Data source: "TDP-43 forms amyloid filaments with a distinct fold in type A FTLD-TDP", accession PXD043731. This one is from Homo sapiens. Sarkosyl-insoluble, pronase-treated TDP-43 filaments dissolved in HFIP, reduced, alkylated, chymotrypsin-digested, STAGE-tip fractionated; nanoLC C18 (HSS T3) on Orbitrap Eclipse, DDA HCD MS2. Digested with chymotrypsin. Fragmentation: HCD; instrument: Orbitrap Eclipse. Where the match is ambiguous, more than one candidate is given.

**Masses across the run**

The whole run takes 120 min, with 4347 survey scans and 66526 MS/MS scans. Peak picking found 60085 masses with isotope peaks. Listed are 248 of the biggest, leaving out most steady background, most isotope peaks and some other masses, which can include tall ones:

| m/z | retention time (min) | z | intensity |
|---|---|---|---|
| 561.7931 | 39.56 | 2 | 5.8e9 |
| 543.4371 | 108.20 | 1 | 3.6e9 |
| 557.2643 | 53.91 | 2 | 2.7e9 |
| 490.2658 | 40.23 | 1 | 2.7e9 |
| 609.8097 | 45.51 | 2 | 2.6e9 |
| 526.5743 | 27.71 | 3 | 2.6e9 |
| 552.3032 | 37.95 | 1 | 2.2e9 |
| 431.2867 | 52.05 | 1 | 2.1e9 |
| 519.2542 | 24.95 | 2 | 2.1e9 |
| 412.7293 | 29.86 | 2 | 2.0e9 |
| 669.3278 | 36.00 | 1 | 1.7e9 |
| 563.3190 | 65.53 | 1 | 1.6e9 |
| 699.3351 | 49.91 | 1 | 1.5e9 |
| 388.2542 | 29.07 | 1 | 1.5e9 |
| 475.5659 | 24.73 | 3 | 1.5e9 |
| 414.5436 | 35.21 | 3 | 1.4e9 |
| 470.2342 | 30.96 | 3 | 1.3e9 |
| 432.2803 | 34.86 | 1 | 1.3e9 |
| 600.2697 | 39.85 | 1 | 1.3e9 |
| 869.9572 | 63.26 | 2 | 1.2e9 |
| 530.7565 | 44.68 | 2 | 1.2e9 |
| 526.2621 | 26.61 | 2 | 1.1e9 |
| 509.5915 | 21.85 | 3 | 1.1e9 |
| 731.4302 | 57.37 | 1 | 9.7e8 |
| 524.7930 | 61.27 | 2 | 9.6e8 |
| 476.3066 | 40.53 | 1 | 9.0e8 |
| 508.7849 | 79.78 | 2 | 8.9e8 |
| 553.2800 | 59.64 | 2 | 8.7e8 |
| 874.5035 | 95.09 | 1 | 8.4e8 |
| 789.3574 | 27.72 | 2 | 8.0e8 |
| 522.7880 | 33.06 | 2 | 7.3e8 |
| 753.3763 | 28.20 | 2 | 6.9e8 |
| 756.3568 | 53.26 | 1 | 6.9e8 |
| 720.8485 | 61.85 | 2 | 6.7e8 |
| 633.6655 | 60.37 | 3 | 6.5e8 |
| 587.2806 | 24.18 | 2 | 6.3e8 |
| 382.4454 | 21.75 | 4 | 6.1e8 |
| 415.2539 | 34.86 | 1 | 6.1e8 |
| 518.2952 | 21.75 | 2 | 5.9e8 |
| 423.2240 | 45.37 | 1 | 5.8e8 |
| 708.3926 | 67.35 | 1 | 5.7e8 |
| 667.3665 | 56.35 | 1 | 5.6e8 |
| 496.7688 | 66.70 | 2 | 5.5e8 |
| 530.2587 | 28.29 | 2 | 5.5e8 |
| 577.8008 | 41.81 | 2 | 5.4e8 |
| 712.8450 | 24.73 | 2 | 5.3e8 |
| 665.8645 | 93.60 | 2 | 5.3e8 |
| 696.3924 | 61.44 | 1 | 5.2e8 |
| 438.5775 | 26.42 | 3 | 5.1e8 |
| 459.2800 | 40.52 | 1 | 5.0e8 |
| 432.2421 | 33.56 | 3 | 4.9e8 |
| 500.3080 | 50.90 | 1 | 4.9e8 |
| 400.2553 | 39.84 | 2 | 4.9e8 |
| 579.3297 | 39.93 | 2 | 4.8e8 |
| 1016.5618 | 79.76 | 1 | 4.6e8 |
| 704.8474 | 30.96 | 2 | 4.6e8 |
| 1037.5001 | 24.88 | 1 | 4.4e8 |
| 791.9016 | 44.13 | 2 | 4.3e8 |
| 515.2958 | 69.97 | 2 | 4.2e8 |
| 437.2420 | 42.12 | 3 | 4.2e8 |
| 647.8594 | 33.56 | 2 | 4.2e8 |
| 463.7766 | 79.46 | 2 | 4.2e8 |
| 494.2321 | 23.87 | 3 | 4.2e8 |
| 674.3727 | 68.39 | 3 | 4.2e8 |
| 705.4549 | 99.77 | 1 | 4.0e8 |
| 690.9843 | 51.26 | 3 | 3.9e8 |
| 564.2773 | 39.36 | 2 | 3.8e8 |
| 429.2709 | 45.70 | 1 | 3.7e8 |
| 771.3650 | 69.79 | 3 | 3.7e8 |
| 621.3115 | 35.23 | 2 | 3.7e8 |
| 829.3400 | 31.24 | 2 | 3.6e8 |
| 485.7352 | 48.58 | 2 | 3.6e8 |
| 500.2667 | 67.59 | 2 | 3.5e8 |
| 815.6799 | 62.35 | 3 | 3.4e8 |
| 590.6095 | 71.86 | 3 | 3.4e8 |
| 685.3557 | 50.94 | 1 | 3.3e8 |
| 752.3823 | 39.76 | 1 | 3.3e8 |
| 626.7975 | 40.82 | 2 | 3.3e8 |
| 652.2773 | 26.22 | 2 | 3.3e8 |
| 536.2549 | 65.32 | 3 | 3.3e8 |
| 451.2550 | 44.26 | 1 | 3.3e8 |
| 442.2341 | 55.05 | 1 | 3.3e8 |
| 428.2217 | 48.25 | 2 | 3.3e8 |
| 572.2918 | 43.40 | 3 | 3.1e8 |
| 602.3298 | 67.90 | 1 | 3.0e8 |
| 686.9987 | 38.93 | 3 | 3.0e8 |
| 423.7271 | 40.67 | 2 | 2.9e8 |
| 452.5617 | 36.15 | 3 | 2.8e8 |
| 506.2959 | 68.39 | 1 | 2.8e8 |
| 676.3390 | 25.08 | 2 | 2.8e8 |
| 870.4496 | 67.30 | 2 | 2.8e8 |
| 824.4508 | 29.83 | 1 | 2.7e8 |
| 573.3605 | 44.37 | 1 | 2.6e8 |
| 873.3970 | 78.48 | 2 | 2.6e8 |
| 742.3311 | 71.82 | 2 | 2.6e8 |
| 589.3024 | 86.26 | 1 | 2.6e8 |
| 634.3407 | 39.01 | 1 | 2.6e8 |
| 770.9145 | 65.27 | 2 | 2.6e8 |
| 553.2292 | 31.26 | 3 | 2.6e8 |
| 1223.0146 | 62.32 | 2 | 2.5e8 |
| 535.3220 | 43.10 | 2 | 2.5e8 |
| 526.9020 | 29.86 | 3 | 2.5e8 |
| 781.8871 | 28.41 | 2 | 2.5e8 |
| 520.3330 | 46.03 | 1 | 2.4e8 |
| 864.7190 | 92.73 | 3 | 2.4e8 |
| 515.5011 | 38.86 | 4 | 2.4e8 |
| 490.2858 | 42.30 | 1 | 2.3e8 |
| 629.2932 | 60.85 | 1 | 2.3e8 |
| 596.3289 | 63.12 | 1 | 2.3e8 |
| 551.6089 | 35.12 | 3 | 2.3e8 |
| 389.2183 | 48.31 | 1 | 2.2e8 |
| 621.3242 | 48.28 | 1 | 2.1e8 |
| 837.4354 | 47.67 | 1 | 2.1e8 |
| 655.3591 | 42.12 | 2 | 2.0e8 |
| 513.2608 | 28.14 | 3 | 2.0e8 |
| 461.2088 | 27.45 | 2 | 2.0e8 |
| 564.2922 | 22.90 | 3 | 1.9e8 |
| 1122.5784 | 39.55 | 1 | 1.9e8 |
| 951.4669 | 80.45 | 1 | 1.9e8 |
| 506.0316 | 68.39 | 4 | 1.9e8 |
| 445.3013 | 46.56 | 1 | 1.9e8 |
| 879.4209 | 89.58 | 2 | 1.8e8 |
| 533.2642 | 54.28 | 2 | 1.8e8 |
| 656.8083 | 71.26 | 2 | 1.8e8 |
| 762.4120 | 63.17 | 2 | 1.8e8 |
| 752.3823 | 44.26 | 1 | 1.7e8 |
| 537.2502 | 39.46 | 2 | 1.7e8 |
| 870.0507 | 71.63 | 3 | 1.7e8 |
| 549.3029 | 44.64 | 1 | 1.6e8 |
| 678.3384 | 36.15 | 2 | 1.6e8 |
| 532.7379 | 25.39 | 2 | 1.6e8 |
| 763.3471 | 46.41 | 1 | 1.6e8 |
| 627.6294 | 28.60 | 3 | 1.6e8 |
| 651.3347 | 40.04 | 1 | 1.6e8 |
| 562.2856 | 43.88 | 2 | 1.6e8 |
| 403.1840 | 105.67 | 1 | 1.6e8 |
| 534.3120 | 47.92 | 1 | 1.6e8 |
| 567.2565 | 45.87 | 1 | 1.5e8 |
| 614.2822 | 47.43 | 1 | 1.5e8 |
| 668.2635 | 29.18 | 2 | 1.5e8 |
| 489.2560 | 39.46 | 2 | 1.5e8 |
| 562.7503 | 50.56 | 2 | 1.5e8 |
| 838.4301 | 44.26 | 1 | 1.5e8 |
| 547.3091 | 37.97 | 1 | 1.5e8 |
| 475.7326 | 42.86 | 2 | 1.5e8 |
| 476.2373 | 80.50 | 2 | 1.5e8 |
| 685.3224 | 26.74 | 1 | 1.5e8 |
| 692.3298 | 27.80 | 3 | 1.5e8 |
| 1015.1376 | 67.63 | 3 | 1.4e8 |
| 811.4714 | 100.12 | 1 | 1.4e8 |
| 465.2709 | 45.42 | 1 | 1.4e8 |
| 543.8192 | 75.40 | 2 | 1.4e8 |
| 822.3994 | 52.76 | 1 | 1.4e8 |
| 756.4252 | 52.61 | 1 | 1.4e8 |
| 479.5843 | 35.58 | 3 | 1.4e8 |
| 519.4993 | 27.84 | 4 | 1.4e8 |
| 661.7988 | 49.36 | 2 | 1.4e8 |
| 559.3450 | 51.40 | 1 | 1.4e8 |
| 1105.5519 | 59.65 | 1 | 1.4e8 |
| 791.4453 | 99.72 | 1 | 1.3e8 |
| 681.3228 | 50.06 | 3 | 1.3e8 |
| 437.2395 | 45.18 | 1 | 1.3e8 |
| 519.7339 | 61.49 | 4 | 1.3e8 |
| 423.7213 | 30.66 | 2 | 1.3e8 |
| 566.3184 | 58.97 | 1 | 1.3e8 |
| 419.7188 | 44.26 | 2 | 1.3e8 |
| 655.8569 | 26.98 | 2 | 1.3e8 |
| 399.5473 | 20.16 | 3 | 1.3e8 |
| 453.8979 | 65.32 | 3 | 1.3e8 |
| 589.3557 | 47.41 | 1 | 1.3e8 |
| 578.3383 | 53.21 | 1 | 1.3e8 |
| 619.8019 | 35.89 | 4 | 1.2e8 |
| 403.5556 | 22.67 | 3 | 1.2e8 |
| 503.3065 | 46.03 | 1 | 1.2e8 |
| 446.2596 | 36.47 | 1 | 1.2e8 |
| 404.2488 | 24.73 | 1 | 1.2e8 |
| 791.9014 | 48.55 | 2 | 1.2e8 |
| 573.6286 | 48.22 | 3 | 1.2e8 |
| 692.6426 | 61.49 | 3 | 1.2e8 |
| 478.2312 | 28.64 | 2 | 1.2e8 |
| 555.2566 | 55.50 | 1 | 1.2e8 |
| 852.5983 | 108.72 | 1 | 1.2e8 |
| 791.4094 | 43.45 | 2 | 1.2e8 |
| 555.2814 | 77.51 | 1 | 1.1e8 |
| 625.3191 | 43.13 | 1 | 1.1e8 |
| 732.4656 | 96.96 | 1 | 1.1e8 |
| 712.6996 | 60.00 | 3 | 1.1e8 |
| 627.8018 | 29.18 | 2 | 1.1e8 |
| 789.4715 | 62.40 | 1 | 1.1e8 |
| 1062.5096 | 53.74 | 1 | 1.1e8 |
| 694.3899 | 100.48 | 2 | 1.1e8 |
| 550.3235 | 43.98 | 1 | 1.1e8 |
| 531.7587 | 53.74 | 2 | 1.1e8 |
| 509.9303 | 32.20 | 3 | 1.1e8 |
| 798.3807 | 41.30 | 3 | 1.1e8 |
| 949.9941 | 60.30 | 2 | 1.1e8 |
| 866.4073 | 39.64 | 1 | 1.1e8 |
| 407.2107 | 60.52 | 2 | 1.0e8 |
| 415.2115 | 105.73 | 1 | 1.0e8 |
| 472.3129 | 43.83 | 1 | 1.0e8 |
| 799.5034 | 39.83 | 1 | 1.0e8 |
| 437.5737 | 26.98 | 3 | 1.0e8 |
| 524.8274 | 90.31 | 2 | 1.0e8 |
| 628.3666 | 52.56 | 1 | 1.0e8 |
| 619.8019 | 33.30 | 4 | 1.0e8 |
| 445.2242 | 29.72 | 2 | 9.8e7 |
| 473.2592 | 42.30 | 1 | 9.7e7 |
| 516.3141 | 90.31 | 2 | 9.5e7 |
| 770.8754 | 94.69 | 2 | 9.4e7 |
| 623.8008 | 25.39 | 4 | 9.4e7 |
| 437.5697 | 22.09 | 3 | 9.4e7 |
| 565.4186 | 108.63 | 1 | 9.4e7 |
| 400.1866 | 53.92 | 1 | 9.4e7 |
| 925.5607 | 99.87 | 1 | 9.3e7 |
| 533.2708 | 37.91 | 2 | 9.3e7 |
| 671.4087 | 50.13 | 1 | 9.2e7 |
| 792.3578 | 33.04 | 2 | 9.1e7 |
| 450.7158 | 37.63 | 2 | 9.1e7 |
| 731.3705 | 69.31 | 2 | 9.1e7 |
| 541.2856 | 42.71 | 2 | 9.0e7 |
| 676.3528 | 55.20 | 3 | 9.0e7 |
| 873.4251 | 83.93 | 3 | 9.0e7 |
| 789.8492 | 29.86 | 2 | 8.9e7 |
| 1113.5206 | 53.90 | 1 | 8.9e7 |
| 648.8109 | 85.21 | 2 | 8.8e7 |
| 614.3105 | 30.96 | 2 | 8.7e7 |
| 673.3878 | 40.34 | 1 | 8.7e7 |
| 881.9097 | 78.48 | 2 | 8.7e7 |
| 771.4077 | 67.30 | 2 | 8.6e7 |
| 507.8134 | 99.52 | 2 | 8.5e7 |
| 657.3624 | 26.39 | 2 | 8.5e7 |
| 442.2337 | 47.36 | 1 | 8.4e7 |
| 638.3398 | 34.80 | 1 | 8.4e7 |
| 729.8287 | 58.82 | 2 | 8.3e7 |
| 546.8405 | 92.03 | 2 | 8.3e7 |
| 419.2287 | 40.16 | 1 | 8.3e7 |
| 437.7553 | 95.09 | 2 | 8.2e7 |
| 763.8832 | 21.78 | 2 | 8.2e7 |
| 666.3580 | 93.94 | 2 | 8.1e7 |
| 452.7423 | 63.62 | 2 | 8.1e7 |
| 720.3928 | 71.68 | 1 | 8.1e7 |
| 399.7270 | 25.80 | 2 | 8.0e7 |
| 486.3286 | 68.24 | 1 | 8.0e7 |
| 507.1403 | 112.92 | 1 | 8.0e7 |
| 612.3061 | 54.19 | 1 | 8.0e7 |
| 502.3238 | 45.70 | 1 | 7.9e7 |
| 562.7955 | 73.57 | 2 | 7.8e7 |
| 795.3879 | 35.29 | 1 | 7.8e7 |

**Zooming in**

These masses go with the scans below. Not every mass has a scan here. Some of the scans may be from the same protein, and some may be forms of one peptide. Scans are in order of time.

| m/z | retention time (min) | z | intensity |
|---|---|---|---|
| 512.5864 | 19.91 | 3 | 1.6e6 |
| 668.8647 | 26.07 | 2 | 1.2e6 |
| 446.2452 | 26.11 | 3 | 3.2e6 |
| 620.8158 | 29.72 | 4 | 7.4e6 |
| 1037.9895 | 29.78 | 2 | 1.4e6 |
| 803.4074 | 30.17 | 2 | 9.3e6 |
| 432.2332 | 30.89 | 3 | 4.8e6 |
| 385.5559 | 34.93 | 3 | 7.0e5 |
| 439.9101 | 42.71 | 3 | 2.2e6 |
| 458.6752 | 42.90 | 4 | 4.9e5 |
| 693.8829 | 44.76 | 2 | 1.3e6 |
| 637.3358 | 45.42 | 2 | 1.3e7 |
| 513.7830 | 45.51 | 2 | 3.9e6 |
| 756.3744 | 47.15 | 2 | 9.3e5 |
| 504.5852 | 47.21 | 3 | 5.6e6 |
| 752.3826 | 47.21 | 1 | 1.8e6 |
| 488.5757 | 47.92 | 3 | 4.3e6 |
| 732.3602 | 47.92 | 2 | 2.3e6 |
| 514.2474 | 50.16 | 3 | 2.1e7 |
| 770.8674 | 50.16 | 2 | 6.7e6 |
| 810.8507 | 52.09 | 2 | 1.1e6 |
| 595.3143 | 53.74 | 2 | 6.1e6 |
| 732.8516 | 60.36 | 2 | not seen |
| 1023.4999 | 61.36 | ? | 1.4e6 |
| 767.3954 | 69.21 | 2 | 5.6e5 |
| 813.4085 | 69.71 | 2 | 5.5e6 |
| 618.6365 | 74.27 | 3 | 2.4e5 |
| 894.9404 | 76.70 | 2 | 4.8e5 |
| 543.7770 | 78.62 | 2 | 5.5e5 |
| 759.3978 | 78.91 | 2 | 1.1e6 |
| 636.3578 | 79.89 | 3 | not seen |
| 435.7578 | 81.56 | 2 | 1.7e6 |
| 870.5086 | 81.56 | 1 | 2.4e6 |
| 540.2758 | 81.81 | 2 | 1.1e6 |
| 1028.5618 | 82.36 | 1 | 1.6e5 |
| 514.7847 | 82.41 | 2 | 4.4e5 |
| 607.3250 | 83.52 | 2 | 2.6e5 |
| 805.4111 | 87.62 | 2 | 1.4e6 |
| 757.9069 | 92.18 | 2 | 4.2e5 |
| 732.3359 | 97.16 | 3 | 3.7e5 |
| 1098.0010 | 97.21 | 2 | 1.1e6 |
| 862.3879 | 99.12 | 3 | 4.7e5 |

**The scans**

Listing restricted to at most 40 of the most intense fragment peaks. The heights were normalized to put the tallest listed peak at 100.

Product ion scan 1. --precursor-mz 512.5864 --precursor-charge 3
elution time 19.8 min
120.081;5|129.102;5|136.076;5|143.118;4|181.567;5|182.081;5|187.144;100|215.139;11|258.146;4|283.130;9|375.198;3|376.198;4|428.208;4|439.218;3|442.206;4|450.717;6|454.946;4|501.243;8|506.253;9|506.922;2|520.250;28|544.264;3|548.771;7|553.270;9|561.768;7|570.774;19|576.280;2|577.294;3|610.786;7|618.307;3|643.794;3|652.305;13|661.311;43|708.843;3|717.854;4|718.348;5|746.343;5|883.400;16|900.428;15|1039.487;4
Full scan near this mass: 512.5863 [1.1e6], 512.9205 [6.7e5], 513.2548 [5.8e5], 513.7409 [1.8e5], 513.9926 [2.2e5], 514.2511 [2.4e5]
Call: ITPGTQYFMTLTY
Estimated probability: 0.90
Source protein: Cilia- and flagella-associated protein 43 (CFAP43, Q8NDM7)
Marked peaks: y1+ at 182.081; y2+ at 283.130; b2+ at 215.139; b9+ at 1039.487; a2+ at 187.144; imm F at 120.081; imm Y at 136.076

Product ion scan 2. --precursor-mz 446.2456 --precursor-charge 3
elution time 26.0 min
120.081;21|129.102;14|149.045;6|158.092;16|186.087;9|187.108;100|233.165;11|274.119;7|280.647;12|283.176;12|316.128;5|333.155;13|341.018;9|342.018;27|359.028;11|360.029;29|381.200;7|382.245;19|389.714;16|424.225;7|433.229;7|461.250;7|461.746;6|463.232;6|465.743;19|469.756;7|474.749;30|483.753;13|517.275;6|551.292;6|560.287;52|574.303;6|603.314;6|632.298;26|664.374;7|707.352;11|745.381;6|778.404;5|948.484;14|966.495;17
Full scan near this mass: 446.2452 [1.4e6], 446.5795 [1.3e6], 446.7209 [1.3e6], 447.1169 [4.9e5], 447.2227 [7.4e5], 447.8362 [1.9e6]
Call: KAVDHINSTIAPA
Estimated probability: 0.99
Source protein: Gamma-enolase (ENO2, P09104)
Marked peaks: y2+ at 187.108; b5+ at 551.292; b6+ at 664.374; b7++ at 389.714; b8++ at 433.229; b9+ at 966.495; b9++ at 483.753; y11-H2O++ at 560.287; b7-NH3++ at 381.200; b8-H2O++ at 424.225; b9-H2O+ at 948.484; b9-H2O++ at 474.749

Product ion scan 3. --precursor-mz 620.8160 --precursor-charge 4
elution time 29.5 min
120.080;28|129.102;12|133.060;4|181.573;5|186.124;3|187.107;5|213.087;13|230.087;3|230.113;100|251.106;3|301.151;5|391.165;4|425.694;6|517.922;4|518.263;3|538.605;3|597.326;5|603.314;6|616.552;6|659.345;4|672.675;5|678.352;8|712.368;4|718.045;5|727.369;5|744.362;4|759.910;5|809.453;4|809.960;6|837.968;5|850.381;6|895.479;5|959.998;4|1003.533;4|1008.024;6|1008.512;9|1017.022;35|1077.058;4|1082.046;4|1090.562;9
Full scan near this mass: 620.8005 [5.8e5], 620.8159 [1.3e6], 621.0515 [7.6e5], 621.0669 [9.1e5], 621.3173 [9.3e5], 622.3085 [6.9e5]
Call: KGVIKDKYGKDATNVGDEGGFAPN
Estimated probability: 0.90
Source protein: Gamma-enolase (ENO2, P09104)
Marked peaks: y1+ at 133.060; y2+ at 230.113; y3+ at 301.151; b2+ at 186.124; b14++ at 759.910; b15++ at 809.453; b16++ at 837.968; b17++ at 895.479; b17+++ at 597.326; b18++ at 959.998; b19+++ at 659.345; b20++ at 1017.022; b20+++ at 678.352; b21++ at 1090.562; b21+++ at 727.369; y2-NH3+ at 213.087; b20-H2O++ at 1008.024; b20-NH3++ at 1008.512; b21-NH3++ at 1082.046; p-NH3++++ at 616.552; int EGGF at 391.165; imm F at 120.080; b15++ 13C at 809.960

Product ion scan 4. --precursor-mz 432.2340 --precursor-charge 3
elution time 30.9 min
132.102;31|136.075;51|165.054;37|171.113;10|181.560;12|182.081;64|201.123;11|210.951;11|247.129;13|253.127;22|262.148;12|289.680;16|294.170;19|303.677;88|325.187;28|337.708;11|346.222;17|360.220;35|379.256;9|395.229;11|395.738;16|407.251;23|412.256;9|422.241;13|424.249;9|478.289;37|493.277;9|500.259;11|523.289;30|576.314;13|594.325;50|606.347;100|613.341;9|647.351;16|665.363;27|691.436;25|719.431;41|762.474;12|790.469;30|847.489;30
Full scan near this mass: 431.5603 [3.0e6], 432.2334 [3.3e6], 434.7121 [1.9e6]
Call: RHIAQLAGNSDL
Estimated probability: 0.99
Source protein: Gamma-enolase (ENO2, P09104)
Marked peaks: y1+ at 132.102; y2+ at 247.129; b2+ at 294.170; b3+ at 407.251; b4+ at 478.289; b5+ at 606.347; b5++ at 303.677; b6+ at 719.431; b6++ at 360.220; b7+ at 790.469; b7++ at 395.738; b8+ at 847.489; b8++ at 424.249; a3+ at 379.256; a6+ at 691.436; a7+ at 762.474

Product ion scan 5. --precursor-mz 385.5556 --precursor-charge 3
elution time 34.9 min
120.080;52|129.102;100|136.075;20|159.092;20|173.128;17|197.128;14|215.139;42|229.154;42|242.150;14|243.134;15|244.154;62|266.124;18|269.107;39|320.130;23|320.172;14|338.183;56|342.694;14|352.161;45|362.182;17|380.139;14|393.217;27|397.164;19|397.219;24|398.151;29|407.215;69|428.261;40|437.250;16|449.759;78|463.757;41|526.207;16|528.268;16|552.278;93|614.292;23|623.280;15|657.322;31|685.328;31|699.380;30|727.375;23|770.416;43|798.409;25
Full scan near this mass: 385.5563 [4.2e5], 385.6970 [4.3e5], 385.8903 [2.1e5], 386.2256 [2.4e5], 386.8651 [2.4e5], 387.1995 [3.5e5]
Call: KAGAAERELPL
Estimated probability: 0.99
Source protein: Gamma-enolase (ENO2, P09104)
Marked peaks: y2+ at 229.154; y8++ at 449.759; b7++ at 342.694; b8++ at 407.215; b9++ at 463.757; b3-H2O++ at 120.080

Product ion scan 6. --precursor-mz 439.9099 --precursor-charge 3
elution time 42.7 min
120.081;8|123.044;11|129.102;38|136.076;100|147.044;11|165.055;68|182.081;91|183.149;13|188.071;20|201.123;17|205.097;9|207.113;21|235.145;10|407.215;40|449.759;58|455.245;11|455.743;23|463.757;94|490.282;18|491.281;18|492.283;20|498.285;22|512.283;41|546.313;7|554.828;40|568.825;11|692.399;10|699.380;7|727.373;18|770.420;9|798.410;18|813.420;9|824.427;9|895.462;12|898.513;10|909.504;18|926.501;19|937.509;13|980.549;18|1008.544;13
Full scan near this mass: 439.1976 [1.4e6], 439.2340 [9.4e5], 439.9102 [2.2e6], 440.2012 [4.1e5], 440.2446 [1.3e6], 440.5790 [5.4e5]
Call: KAGAAERELPLY
Estimated probability: 0.90
Source protein: Gamma-enolase (ENO2, P09104)
Marked peaks: y1+ at 182.081; b8+ at 813.420; b8++ at 407.215; b9+ at 926.501; b9++ at 463.757; b10++ at 512.283; b11++ at 568.825; b3-H2O++ at 120.081; b9-NH3++ at 455.245; a9+ at 898.513; imm Y at 136.076

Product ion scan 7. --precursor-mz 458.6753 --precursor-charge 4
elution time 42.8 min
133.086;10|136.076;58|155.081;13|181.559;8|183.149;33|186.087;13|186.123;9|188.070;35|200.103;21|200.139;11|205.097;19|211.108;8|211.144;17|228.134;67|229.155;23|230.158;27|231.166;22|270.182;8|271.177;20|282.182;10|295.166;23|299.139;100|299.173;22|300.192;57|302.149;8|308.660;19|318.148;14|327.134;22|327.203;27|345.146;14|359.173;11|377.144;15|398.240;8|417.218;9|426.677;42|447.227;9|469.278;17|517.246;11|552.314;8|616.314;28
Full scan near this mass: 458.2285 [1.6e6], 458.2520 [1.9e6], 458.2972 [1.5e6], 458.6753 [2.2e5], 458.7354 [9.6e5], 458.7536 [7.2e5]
Call: unidentified

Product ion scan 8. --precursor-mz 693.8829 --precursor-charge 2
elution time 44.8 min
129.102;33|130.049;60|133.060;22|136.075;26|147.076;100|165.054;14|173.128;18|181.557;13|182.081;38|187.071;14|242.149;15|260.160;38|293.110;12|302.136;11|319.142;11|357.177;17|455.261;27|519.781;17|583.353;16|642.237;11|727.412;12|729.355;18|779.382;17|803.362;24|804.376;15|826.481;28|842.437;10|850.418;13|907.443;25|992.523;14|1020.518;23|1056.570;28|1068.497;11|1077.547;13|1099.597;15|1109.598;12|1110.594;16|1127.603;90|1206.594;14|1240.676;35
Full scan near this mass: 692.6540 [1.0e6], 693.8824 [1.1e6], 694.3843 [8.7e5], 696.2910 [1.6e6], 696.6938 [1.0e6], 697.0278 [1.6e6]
Call: KVNQIGSVTEAIQ
Estimated probability: 0.99
Source protein: Gamma-enolase (ENO2, P09104)
Marked peaks: y1+ at 147.076; y2+ at 260.160; b5+ at 583.353; b7+ at 727.412; b8+ at 826.481; b10+ at 1056.570; b11+ at 1127.603; b12+ at 1240.676; y1-NH3+ at 130.049; y2-H2O+ at 242.149; b9-H2O++ at 455.261; b10-H2O++ at 519.781; b11-H2O+ at 1109.598; b11-NH3+ at 1110.594; int TEA at 302.136

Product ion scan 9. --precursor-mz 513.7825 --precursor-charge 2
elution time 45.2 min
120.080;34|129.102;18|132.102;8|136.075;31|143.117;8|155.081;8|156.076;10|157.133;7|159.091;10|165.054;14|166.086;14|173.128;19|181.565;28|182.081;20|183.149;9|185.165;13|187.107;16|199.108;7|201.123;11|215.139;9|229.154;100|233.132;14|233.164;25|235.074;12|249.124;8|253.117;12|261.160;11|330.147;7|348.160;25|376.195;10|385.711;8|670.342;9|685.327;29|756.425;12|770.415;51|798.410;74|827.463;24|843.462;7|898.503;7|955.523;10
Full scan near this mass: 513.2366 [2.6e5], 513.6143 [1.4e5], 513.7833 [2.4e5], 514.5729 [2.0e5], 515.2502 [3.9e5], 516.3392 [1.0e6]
Call: AGAAERELPL
Estimated probability: 0.99
Source protein: Gamma-enolase (ENO2, P09104)
Marked peaks: y1+ at 132.102; y2+ at 229.154; y6+ at 756.425; y7+ at 827.463; y8+ at 898.503; y9+ at 955.523; b7+ at 685.327; b8+ at 798.410; a8+ at 770.415

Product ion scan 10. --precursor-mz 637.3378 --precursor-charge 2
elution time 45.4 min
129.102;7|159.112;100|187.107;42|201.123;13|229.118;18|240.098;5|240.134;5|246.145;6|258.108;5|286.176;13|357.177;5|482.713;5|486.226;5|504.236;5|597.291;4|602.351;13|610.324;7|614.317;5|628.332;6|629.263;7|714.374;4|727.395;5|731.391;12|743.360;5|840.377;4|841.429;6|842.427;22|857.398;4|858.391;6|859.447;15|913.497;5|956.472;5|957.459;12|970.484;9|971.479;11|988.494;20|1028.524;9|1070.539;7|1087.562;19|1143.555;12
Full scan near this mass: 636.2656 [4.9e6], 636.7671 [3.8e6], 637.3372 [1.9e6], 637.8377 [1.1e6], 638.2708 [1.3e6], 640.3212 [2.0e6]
Call: SVVEQEKLDNL
Estimated probability: 0.99
Source protein: Gamma-enolase (ENO2, P09104)
Marked peaks: y2+ at 246.145; y5+ at 602.351; y6+ at 731.391; y7+ at 859.447; y8+ at 988.494; y9+ at 1087.562; b2+ at 187.107; b3+ at 286.176; b8+ at 913.497; b9+ at 1028.524; y2-NH3+ at 229.118; y7-NH3+ at 842.427; y8-H2O+ at 970.484; y9-NH3+ at 1070.539; a2+ at 159.112; p-H2O++ at 628.332; int EQ-H2O at 240.098; int EQ at 258.108; int VEQ at 357.177; y8-H2O+ 13C at 971.479

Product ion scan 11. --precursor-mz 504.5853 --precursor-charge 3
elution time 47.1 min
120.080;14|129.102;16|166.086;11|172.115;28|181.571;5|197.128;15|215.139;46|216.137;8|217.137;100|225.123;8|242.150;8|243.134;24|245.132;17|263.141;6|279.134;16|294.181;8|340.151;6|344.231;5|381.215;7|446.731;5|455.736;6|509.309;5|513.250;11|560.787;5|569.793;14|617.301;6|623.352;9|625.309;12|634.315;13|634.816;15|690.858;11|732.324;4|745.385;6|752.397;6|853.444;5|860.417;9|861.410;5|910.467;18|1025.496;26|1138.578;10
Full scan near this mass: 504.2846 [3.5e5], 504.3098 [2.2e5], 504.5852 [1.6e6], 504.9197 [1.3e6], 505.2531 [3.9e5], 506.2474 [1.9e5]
Call: MLELDGTENKSKF
Estimated probability: 0.85
Runners-up: MIELDGTENKSKF - 0.15
These differ only by I and L, which have the same mass.
Source protein: Gamma-enolase (ENO2, P09104) (or a close relative)
Marked peaks, assuming the first: y1+ at 166.086; y2+ at 294.181; y3+ at 381.215; y4+ at 509.309; y5+ at 623.352; y6+ at 752.397; y7+ at 853.444; y8+ at 910.467; y8++ at 455.736; y9+ at 1025.496; y9++ at 513.250; y10+ at 1138.578; y10++ at 569.793; y11++ at 634.315; y12++ at 690.858; b2+ at 245.132; y8-H2O++ at 446.731; y10-H2O++ at 560.787; y11-H2O++ at 625.309; a2+ at 217.137; int LE-CO at 215.139; int KS at 216.137; int LE-H2O at 225.123; int LE at 243.134; int KSK at 344.231; imm F at 120.080; y11++ 13C at 634.816

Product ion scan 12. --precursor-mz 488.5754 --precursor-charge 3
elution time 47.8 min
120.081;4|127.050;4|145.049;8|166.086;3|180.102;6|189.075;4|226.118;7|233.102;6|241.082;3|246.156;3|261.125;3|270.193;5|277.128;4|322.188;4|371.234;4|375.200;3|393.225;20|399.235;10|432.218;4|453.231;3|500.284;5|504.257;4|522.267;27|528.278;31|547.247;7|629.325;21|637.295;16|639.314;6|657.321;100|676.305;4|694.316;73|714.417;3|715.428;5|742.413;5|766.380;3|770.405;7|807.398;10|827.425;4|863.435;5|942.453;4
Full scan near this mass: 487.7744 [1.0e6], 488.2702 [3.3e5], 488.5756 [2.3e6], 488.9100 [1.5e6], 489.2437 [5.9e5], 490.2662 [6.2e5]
Call: RIEEELGDEARF
Estimated probability: 0.99
Source protein: Gamma-enolase (ENO2, P09104)
Marked peaks: y1+ at 166.086; y2+ at 322.188; y3+ at 393.225; y4+ at 522.267; y5+ at 637.295; y6+ at 694.316; y7+ at 807.398; b2+ at 270.193; b3+ at 399.235; b4+ at 528.278; b5+ at 657.321; b6+ at 770.405; b7+ at 827.425; b8+ at 942.453; y4-H2O+ at 504.257; y6-H2O+ at 676.305; b5-H2O+ at 639.314; a4+ at 500.284; a5+ at 629.325; a6+ at 742.413; imm F at 120.081

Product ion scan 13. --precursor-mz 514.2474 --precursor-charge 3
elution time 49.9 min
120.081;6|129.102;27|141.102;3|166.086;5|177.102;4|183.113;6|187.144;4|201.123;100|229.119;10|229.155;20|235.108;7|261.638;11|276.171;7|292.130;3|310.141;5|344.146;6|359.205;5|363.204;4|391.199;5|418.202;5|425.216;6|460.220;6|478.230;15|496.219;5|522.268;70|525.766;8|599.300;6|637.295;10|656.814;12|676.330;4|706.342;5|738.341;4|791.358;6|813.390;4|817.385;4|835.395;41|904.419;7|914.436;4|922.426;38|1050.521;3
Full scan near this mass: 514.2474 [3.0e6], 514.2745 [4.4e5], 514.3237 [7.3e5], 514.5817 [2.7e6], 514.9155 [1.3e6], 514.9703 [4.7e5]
Call: DLDFKSPTDPSRY
Estimated probability: 0.99
Source protein: Gamma-enolase (ENO2, P09104)
Marked peaks: y3+ at 425.216; y4+ at 522.268; y4++ at 261.638; y5+ at 637.295; y6+ at 738.341; y7+ at 835.395; y7++ at 418.202; y8+ at 922.426; y9+ at 1050.521; y9++ at 525.766; y10++ at 599.300; y11++ at 656.814; b2+ at 229.119; b3+ at 344.146; b6+ at 706.342; y7-H2O+ at 817.385; y8-H2O+ at 904.419; a2+ at 201.123; int FK at 276.171; int FKS at 363.204; int DFK at 391.199; int DFKS at 478.230; imm F at 120.081

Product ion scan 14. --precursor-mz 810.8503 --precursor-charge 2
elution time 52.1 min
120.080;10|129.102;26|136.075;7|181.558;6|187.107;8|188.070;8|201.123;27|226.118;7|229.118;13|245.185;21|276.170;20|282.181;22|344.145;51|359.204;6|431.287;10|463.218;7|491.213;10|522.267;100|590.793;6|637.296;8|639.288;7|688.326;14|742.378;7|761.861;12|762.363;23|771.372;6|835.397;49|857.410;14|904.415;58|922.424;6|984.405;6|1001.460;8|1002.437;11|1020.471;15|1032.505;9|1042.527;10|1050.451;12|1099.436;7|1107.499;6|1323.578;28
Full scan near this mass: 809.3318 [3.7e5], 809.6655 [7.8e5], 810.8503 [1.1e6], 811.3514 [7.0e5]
Against scan 13, this peptide measures about 79.97 Da heavier. Recurring here: that scan's b2+, b3+, y4+, y5+ and y7+. Moved by the same mass, divided by the ion's charge: that scan's y10++ to 639.288.
Call: DLDFKS[Phospho]PTDPSRY
Estimated probability: 0.99
Source protein: Gamma-enolase (ENO2, P09104)
Marked peaks: y4+ at 522.267; y5+ at 637.296; y7+ at 835.397; y10++ at 639.288; b2+ at 229.118; b3+ at 344.145; b4+ at 491.213; b8+ at 984.405; b9+ at 1099.436; y8-H3PO4+ at 904.415; y9-H3PO4+ at 1032.505; b6-H3PO4+ at 688.326; b9-H3PO4+ at 1001.460; a2+ at 201.123; a4+ at 463.218; p-H3PO4++ at 761.861; int FK at 276.170; imm F at 120.080; imm Y at 136.075

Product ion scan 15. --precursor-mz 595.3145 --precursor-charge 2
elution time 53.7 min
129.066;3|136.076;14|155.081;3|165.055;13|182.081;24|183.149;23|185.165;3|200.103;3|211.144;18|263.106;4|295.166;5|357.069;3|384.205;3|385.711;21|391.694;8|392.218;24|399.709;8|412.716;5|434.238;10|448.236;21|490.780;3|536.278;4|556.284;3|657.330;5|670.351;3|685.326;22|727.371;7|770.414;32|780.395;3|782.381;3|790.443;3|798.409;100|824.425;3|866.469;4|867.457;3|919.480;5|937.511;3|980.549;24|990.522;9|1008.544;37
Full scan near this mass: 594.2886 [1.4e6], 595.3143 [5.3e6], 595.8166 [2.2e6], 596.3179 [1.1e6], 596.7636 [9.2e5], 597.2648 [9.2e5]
Compared with scan 6, this peptide measures about 128.09 Da lighter. Recurring here: scan 6's y1+. Moved by the same mass, divided by the ion's charge: that scan's b8+ to 685.326 (b7+ here), b9+ to 798.409 (b8+ here), b9++ to 399.709 (b8++ here), b10++ to 448.236 (b9++ here).
Call: AGAAERELPLY
Estimated probability: 0.99
Source protein: Gamma-enolase (ENO2, P09104)
Marked peaks: y1+ at 182.081; y2+ at 295.166; y3+ at 392.218; y6+ at 790.443; y7+ at 919.480; y8+ at 990.522; b2+ at 129.066; b3+ at 200.103; b6+ at 556.284; b7+ at 685.326; b8+ at 798.409; b8++ at 399.709; b9++ at 448.236; b10+ at 1008.544; b8-H2O+ at 780.395; a7+ at 657.330; a8+ at 770.414; a10+ at 980.549; int LP-CO at 183.149; int LP at 211.144; imm Y at 136.076

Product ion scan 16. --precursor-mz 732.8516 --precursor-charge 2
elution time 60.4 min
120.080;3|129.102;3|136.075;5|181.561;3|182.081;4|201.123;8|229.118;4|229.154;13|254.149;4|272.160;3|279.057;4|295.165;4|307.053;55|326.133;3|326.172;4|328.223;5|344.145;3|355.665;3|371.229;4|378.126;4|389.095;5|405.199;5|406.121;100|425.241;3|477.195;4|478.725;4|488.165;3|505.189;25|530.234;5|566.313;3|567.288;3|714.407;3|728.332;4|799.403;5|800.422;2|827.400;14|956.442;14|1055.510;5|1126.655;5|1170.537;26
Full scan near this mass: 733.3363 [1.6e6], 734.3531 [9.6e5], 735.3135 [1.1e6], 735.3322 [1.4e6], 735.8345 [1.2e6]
Call: DSRGNPTVEVDLY
Estimated probability: 0.99
Source protein: Gamma-enolase (ENO2, P09104)
Marked peaks: y1+ at 182.081; y2+ at 295.165; b5+ at 530.234; b7+ at 728.332; b8+ at 827.400; b9+ at 956.442; b9++ at 478.725; b10+ at 1055.510; b11+ at 1170.537; b7-H2O++ at 355.665; b8-H2O++ at 405.199; a8+ at 799.403; int EVD-H2O at 326.133; int EVD at 344.145; imm Y at 136.075

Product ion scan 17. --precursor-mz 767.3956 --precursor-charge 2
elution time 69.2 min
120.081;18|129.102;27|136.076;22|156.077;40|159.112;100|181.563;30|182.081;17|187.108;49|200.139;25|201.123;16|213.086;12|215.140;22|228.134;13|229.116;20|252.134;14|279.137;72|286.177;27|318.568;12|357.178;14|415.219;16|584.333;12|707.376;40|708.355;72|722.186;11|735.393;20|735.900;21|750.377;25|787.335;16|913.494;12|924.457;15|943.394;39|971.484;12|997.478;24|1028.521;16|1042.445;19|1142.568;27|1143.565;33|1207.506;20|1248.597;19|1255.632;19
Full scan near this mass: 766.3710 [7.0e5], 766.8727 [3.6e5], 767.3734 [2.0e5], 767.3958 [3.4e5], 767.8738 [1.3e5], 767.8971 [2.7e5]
Compared with scan 10, this peptide measures about 260.12 Da heavier. Recurring here: scan 10's b2+, b3+, b8+ and b9+. Shifted by that mass: scan 10's y8+ to 1248.597 (y10+ here).
Call: SVVEQEKLDNLM[Oxidation]L
Estimated probability: 0.99
Source protein: Gamma-enolase (ENO2, P09104)
Marked peaks: y2+ at 279.137; y10+ at 1248.597; b2+ at 187.108; b3+ at 286.177; b4+ at 415.219; b8+ at 913.494; b9+ at 1028.521; b10+ at 1142.568; b11+ at 1255.632; y2-CH4SO+ at 215.140; a2+ at 159.112; p-CH4SO++ at 735.393; int VEQ at 357.178; p-CH4SO++ 13C at 735.900; b10+ 13C at 1143.565

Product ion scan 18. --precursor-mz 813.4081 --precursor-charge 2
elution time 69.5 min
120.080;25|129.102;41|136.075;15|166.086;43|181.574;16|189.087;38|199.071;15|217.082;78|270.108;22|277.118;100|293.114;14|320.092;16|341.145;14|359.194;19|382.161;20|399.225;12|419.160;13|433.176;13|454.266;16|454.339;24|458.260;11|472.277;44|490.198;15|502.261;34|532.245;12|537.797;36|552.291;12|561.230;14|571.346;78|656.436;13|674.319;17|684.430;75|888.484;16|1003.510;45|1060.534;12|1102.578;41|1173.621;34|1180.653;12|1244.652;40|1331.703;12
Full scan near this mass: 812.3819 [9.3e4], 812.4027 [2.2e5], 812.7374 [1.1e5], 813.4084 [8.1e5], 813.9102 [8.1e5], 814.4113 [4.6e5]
Call: TEKIVIGM[Oxidation]DVAASEF
Estimated probability: 0.99
Source protein: Gamma-enolase (ENO2, P09104)
Marked peaks: y1+ at 166.086; y3+ at 382.161; b3+ at 359.194; b4+ at 472.277; b5+ at 571.346; b6+ at 684.430; b8+ at 888.484; b9+ at 1003.510; b9++ at 502.261; b10+ at 1102.578; b11+ at 1173.621; b12+ at 1244.652; b13+ at 1331.703; y2-H2O+ at 277.118; b4-H2O+ at 454.266; b12-CH4SO+ at 1180.653; a6+ at 656.436; int SE-CO at 189.087; int SE-H2O at 199.071; int SE at 217.082; int GM[Oxidation]D at 320.092; int GM[Oxidation]DV at 419.160; int IGM[Oxidation]D at 433.176; int KIVI at 454.339; imm F at 120.080

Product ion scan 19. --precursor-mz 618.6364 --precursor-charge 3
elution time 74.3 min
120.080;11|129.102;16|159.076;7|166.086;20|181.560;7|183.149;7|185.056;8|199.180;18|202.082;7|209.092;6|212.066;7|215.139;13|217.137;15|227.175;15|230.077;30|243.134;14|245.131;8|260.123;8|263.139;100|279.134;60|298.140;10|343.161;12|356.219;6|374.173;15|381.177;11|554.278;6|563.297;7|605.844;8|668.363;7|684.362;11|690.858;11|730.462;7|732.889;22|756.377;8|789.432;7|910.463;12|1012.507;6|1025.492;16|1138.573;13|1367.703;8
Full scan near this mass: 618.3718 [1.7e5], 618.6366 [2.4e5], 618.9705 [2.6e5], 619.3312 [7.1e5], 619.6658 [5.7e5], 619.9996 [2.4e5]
Relative to scan 11, the neutral mass is about 342.15 Da heavier. The peaks in common include scan 11's y1+, y8+, y9+, y10+ and y12++.
Call: DNLMLELDGTENKSKF
Estimated probability: 0.90
Source protein: Gamma-enolase (ENO2, P09104)
Marked peaks: y1+ at 166.086; y8+ at 910.463; y9+ at 1025.492; y10+ at 1138.573; y12++ at 690.858; y13++ at 756.377; b2+ at 230.077; b3+ at 343.161; b2-H2O+ at 212.066; a2+ at 202.082; int LEL at 356.219; int MLE at 374.173; imm F at 120.080

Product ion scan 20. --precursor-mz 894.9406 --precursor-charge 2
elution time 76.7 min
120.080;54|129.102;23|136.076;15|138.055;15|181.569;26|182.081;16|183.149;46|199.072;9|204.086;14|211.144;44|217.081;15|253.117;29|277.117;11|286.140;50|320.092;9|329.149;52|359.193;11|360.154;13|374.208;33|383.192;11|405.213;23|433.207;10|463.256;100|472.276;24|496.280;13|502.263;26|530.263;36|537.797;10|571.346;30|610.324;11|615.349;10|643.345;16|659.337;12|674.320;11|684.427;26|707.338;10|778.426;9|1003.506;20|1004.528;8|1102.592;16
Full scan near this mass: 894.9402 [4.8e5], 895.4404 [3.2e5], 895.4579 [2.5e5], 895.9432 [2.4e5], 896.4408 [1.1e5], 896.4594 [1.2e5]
Compared with scan 18, this peptide measures about 163.07 Da heavier. Shared peaks include scan 18's b3+, b4+, b5+, b6+, b9+, b9++ and b10+. Shifted by that mass: that scan's y1+ to 329.149 (y2+ here).
Call: TEKIVIGM[Oxidation]DVAASEFY
Estimated probability: 0.99
Source protein: Gamma-enolase (ENO2, P09104)
Marked peaks: y1+ at 182.081; y2+ at 329.149; b3+ at 359.193; b4+ at 472.276; b5+ at 571.346; b6+ at 684.427; b9+ at 1003.506; b9++ at 502.263; b10+ at 1102.592; int DVA at 286.140; int GM[Oxidation]D at 320.092; imm F at 120.080; imm Y at 136.076

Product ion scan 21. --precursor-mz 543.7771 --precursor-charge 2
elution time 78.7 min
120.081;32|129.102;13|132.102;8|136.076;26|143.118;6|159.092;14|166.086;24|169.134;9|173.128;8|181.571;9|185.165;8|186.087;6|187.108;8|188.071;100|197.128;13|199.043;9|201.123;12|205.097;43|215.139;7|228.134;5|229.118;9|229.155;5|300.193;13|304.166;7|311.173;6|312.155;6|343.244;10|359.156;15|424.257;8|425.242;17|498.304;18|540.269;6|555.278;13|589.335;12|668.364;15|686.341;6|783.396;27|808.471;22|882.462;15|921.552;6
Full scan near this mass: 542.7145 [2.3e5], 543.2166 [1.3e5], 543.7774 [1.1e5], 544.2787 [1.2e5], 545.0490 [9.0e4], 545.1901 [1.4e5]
Call: DKDPVLDVW
Estimated probability: 0.99
Source protein: NADH dehydrogenase [ubiquinone] 1 beta subcomplex subunit 11, mitochondrial (NDUFB11, Q9NX14)
Marked peaks: y1+ at 205.097; y2+ at 304.166; b3+ at 359.156; b5+ at 555.278; b6+ at 668.364; b7+ at 783.396; b8+ at 882.462; int DPV at 312.155; int DPVL at 425.242; imm W at 159.092

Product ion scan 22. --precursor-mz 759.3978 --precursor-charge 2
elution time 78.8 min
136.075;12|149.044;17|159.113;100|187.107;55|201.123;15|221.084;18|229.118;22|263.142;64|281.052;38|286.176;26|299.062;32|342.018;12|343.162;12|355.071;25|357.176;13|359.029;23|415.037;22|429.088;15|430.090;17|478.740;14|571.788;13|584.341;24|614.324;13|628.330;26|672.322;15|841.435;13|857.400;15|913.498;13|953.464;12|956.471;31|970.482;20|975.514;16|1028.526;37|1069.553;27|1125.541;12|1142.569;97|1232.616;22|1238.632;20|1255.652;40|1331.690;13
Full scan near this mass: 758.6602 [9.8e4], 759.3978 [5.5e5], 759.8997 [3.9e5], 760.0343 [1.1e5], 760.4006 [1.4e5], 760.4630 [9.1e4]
Compared with scan 17, the neutral mass is about 16.00 Da lighter. Shared peaks include scan 17's b2+, b3+, b8+, b9+, b10+ and b11+. Shifted by that mass: that scan's y2+ to 263.142, y10+ to 1232.616.
Call: SVVEQEKLDNLML
Estimated probability: 0.99
Source protein: Gamma-enolase (ENO2, P09104)
Marked peaks: y2+ at 263.142; y8+ at 975.514; y10+ at 1232.616; y11+ at 1331.690; b2+ at 187.107; b3+ at 286.176; b6+ at 672.322; b8+ at 913.498; b9+ at 1028.526; b10+ at 1142.569; b10++ at 571.788; b11+ at 1255.652; b11++ at 628.330; b10-NH3+ at 1125.541; b11-NH3+ at 1238.632; a2+ at 159.113; int VE-CO at 201.123; int VE at 229.118; int LDN at 343.162; int VEQ at 357.176

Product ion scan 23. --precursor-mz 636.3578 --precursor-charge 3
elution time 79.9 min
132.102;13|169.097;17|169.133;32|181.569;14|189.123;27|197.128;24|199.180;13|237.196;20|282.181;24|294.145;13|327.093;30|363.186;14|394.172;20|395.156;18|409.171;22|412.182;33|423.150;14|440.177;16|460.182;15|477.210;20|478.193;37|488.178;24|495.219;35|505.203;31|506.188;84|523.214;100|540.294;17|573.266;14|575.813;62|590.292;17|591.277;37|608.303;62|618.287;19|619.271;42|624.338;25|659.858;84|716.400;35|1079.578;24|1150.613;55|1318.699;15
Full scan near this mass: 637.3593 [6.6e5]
Call: KAVDHINSTIAPALISSGL
Estimated probability: 0.90
Source protein: Gamma-enolase (ENO2, P09104)
Marked peaks: y1+ at 132.102; y2+ at 189.123; y4+ at 363.186; b10+ at 1079.578; b10++ at 540.294; b11+ at 1150.613; b11++ at 575.813; b12++ at 624.338; b13+ at 1318.699; b13++ at 659.858; b14++ at 716.400; b3-NH3+ at 282.181

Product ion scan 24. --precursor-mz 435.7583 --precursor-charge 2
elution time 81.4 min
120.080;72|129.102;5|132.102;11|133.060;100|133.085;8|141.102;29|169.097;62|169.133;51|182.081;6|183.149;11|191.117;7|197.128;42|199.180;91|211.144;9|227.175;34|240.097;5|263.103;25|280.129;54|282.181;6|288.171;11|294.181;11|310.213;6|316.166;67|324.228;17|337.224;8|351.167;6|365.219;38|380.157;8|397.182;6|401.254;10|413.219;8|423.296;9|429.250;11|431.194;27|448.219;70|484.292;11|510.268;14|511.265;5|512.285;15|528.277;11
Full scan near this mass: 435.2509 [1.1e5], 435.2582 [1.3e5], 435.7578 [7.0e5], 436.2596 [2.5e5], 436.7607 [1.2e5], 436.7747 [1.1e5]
Call: ILPVPAFN
Estimated probability: 0.99
Source protein: Gamma-enolase (ENO2, P09104) (or a close relative)
Marked peaks: y1+ at 133.060; y2+ at 280.129; y3+ at 351.167; y4+ at 448.219; b2+ at 227.175; b3+ at 324.228; b4+ at 423.296; y2-NH3+ at 263.103; y4-NH3+ at 431.194; a2+ at 199.180; int PA-CO at 141.102; int PA at 169.097; int PV-CO at 169.133; int LP-CO at 183.149; int PV at 197.128; int LP at 211.144; int PVP at 294.181; int LPV at 310.213; int PAF at 316.166; int PVPA at 365.219; int PVPAF at 512.285; imm F at 120.080

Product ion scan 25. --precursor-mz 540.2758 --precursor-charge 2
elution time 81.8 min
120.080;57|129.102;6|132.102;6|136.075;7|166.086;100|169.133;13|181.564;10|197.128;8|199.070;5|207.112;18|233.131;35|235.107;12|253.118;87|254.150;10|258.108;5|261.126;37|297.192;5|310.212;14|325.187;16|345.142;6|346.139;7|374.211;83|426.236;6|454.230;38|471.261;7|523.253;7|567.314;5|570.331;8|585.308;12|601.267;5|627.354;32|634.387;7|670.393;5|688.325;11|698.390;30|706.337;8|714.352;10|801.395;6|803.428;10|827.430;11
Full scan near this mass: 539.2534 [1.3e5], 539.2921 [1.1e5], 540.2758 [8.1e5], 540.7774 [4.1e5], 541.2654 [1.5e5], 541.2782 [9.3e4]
Call: M[Oxidation]ILPVGAESF
Estimated probability: 0.99
Source protein: Gamma-enolase (ENO2, P09104)
Marked peaks: y1+ at 166.086; y2+ at 253.118; y7+ at 706.337; b2+ at 261.126; b3+ at 374.211; b4+ at 471.261; b5+ at 570.331; b6+ at 627.354; b7+ at 698.390; b8+ at 827.430; y2-H2O+ at 235.107; y7-H2O+ at 688.325; b2-CH4SO+ at 197.128; b3-CH4SO+ at 310.212; b7-CH4SO+ at 634.387; a2+ at 233.131; a7+ at 670.393; int PVG at 254.150; int GAE at 258.108; int PVGA at 325.187; int GAES at 345.142; int PVGAE at 454.230; imm F at 120.080

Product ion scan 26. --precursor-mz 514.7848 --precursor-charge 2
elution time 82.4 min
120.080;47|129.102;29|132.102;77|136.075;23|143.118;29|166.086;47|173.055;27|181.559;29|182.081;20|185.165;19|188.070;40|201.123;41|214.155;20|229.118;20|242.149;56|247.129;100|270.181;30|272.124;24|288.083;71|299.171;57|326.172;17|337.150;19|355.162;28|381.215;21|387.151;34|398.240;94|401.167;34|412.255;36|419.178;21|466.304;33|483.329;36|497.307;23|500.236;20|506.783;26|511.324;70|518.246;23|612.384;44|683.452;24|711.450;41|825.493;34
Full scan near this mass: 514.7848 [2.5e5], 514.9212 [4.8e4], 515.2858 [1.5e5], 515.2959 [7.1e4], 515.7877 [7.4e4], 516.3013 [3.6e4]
Call: VGIQIVGDDL
Estimated probability: 0.99
Source protein: Gamma-enolase (ENO2, P09104)
Marked peaks: y1+ at 132.102; y2+ at 247.129; y4+ at 419.178; y5+ at 518.246; b3+ at 270.181; b4+ at 398.240; b5+ at 511.324; y2-H2O+ at 229.118; y4-H2O+ at 401.167; y5-H2O+ at 500.236; b4-NH3+ at 381.215; a2+ at 129.102; a5+ at 483.329; int VGD at 272.124; int GDD at 288.083; int GIQ at 299.171; int VGDD at 387.151; int GIQI at 412.255

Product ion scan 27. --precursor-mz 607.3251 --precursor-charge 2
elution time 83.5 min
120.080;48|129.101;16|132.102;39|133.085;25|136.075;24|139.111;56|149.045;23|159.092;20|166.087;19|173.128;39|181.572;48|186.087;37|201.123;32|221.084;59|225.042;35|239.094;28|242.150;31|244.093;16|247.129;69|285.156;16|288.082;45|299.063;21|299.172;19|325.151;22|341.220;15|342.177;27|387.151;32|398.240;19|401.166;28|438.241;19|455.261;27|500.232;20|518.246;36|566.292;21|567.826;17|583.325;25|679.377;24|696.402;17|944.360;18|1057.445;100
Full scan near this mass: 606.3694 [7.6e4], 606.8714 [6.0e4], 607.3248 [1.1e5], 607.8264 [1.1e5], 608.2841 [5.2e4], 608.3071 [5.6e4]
Against scan 26, this peptide measures about 185.08 Da heavier. Shared peaks include scan 26's y1+, y2+ and y5+. Shifted by that mass: scan 26's b3+ to 455.261 (b5+ here), b4+ to 583.325 (b6+ here), b5+ to 696.402 (b7+ here).
Call: ANVGIQIVGDDL
Estimated probability: 0.99
Source protein: Gamma-enolase (ENO2, P09104)
Marked peaks: y1+ at 132.102; y2+ at 247.129; y5+ at 518.246; b2+ at 186.087; b3+ at 285.156; b4+ at 342.177; b5+ at 455.261; b6+ at 583.325; b7+ at 696.402; y4-H2O+ at 401.166; y5-H2O+ at 500.232; b4-NH3+ at 325.151; b6-NH3+ at 566.292; b7-NH3+ at 679.377; int GDD at 288.082; int GIQ at 299.172; int QIV at 341.220; int VGDD at 387.151; int VGIQ at 398.240

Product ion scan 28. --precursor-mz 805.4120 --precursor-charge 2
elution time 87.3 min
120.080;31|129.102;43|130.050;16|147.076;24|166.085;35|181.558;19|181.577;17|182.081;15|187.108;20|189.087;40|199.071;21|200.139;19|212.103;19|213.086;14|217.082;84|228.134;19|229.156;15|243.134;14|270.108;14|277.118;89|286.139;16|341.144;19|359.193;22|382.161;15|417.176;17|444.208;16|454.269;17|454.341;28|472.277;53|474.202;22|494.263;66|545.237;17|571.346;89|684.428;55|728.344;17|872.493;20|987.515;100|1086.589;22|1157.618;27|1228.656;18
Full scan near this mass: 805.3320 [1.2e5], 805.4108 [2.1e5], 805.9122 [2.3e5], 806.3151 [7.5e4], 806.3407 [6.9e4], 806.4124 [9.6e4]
Against scan 18, the neutral mass is about 15.99 Da lighter. Recurring here: that scan's b3+, b4+, b5+, b6+, y1+ and y3+. Shifted by that mass, divided by the ion's charge: scan 18's b8+ to 872.493, b9+ to 987.515, b9++ to 494.263, b10+ to 1086.589, b11+ to 1157.618.
Call: TEKIVIGMDVAASEF
Estimated probability: 0.99
Source protein: Gamma-enolase (ENO2, P09104)
Marked peaks: y1+ at 166.085; y3+ at 382.161; b3+ at 359.193; b4+ at 472.277; b5+ at 571.346; b6+ at 684.428; b8+ at 872.493; b9+ at 987.515; b9++ at 494.263; b10+ at 1086.589; b11+ at 1157.618; b12+ at 1228.656; y2-H2O+ at 277.118; b2-H2O+ at 213.086; b4-H2O+ at 454.269; int SE-CO at 189.087; int SE-H2O at 199.071; int SE at 217.082; int DVA at 286.139; int KIVI at 454.341; imm F at 120.080

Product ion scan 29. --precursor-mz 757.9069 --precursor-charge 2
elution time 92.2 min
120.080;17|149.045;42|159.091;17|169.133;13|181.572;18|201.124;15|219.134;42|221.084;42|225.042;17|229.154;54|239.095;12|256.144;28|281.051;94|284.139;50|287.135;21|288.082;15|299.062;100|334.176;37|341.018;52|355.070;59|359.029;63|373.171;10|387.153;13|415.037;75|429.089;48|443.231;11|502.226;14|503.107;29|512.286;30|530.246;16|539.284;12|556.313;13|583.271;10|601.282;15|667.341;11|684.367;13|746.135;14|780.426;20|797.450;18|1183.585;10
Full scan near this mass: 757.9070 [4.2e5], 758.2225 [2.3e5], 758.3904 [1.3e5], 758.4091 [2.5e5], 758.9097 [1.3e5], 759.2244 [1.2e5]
Call: TANVGIQIVGDDLTV
Estimated probability: 0.99
Source protein: Gamma-enolase (ENO2, P09104)
Marked peaks: y2+ at 219.134; b3+ at 287.135; b5+ at 443.231; b6+ at 556.313; b7+ at 684.367; b8+ at 797.450; b12+ at 1183.585; y2-H2O+ at 201.124; y6-H2O+ at 601.282; b6-NH3+ at 539.284; b7-NH3+ at 667.341; b8-NH3+ at 780.426

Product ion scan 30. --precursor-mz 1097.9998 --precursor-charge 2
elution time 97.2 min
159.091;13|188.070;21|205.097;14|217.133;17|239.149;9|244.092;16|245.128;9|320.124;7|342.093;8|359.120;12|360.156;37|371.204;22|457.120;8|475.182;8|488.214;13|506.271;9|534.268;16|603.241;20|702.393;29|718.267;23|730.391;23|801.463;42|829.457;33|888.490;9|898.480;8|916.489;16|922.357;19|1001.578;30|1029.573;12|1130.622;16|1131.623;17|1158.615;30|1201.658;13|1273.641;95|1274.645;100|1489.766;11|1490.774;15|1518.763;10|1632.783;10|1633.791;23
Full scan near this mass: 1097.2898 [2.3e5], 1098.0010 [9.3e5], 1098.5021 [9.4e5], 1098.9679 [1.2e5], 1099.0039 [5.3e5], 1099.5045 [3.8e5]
Call: VRDYPVVSIEDPFDQDDW
Estimated probability: 0.99
Source protein: Gamma-enolase (ENO2, P09104)
Marked peaks: y1+ at 205.097; y2+ at 320.124; y7+ at 922.357; b3+ at 371.204; b4+ at 534.268; b6+ at 730.391; b7+ at 829.457; b8+ at 916.489; b9+ at 1029.573; b10+ at 1158.615; b11+ at 1273.641; b14+ at 1632.783; b2-NH3+ at 239.149; b8-H2O+ at 898.480; a4+ at 506.271; a6+ at 702.393; a7+ at 801.463; a8+ at 888.490; a9+ at 1001.578; a10+ at 1130.622; int DQD at 359.120; int DPF at 360.156; int DPFD at 475.182; int PFDQ at 488.214; int PFDQD at 603.241; int PFDQDD at 718.267; imm W at 159.091; a10+ 13C at 1131.623; b11+ 13C at 1274.645

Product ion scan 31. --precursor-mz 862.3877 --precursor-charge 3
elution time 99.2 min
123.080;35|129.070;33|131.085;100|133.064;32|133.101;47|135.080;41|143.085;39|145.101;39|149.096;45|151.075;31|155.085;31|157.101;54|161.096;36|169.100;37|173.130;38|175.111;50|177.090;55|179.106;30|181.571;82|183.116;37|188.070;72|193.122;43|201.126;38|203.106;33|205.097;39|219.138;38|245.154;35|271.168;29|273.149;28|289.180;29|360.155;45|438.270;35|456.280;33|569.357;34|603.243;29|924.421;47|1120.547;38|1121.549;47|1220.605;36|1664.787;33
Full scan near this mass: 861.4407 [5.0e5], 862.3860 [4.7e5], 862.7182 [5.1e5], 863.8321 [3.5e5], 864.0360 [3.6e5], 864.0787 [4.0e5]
Compared with scan 30, the neutral mass is about 390.16 Da heavier. Shared peaks include that scan's y1+. Moved by the same mass: that scan's b4+ to 924.421 (b7+ here), b6+ to 1120.547 (b9+ here).
Call: QDFVRDYPVVSIEDPFDQDDW
Estimated probability: 0.60
Source protein: Gamma-enolase (ENO2, P09104), if the peptide is right
Marked peaks: y1+ at 205.097; b7+ at 924.421; b9+ at 1120.547; b9+ 13C at 1121.549

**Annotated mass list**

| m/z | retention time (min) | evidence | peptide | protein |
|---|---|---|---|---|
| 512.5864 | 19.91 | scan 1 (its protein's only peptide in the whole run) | ITPGTQYFMTLTY | CFAP43 (rests on one peptide) |
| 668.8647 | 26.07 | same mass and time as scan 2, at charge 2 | KAVDHINSTIAPA | ENO2 |
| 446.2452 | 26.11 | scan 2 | KAVDHINSTIAPA | ENO2 |
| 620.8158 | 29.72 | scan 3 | KGVIKDKYGKDATNVGDEGGFAPN | ENO2 |
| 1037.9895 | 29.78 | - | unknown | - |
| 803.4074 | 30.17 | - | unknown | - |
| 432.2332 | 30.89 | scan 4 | RHIAQLAGNSDL | ENO2 |
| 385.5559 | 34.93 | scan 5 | KAGAAERELPL | ENO2 |
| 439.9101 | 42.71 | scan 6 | KAGAAERELPLY | ENO2 |
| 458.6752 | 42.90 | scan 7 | unknown | - |
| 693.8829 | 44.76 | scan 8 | KVNQIGSVTEAIQ | ENO2 |
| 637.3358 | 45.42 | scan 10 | SVVEQEKLDNL | ENO2 |
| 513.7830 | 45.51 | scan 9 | AGAAERELPL | ENO2 |
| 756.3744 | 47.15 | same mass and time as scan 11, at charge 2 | MLELDGTENKSKF | ENO2 (or a close relative) |
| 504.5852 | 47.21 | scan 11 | MLELDGTENKSKF | ENO2 (or a close relative) |
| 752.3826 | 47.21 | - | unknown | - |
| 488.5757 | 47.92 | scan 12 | RIEEELGDEARF | ENO2 |
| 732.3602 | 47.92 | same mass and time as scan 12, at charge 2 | RIEEELGDEARF | ENO2 |
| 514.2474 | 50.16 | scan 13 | DLDFKSPTDPSRY | ENO2 |
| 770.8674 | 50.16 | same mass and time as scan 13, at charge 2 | DLDFKSPTDPSRY | ENO2 |
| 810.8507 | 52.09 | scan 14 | DLDFKS[Phospho]PTDPSRY | ENO2 |
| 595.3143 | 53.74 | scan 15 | AGAAERELPLY | ENO2 |
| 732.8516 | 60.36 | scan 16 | DSRGNPTVEVDLY | ENO2 |
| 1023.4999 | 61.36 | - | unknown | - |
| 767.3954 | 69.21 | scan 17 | SVVEQEKLDNLM[Oxidation]L | ENO2 |
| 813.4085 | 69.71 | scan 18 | TEKIVIGM[Oxidation]DVAASEF | ENO2 |
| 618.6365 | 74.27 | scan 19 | DNLMLELDGTENKSKF | ENO2 |
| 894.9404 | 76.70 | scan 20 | TEKIVIGM[Oxidation]DVAASEFY | ENO2 |
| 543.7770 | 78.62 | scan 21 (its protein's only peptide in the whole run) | DKDPVLDVW | NDUFB11 (rests on one peptide) |
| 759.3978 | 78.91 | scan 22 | SVVEQEKLDNLML | ENO2 |
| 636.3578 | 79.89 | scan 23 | KAVDHINSTIAPALISSGL | ENO2 |
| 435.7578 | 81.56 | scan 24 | ILPVPAFN | ENO2 (or a close relative) |
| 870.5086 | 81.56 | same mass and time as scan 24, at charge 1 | ILPVPAFN | ENO2 (or a close relative) |
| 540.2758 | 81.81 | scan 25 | M[Oxidation]ILPVGAESF | ENO2 |
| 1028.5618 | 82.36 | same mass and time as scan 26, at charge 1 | VGIQIVGDDL | ENO2 |
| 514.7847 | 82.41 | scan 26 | VGIQIVGDDL | ENO2 |
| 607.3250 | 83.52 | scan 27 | ANVGIQIVGDDL | ENO2 |
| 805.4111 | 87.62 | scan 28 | TEKIVIGMDVAASEF | ENO2 |
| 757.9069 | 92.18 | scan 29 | TANVGIQIVGDDLTV | ENO2 |
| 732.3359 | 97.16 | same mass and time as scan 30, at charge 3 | VRDYPVVSIEDPFDQDDW | ENO2 |
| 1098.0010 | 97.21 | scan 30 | VRDYPVVSIEDPFDQDDW | ENO2 |
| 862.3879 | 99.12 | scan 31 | QDFVRDYPVVSIEDPFDQDDW (uncertain) | ENO2, if the peptide is right |

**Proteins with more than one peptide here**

- Scans 2, 3, 4, 5, 6, 8, 9, 10, 11, 12, 13, 14, 15, 16, 17, 18, 19, 20, 22, 23, 24, 25, 26, 27, 28, 29 and 30: 24 peptides of Gamma-enolase (ENO2, P09104). These scans cover residues 13-25, 64-106, 120-151, 169-178, 193-216, 237-252, 258-270, 284-301, 308-322, 343-355 and 412-423 of its 434 residues. 2 of the peptides could also come from a close relative. Scan 31 may belong here too.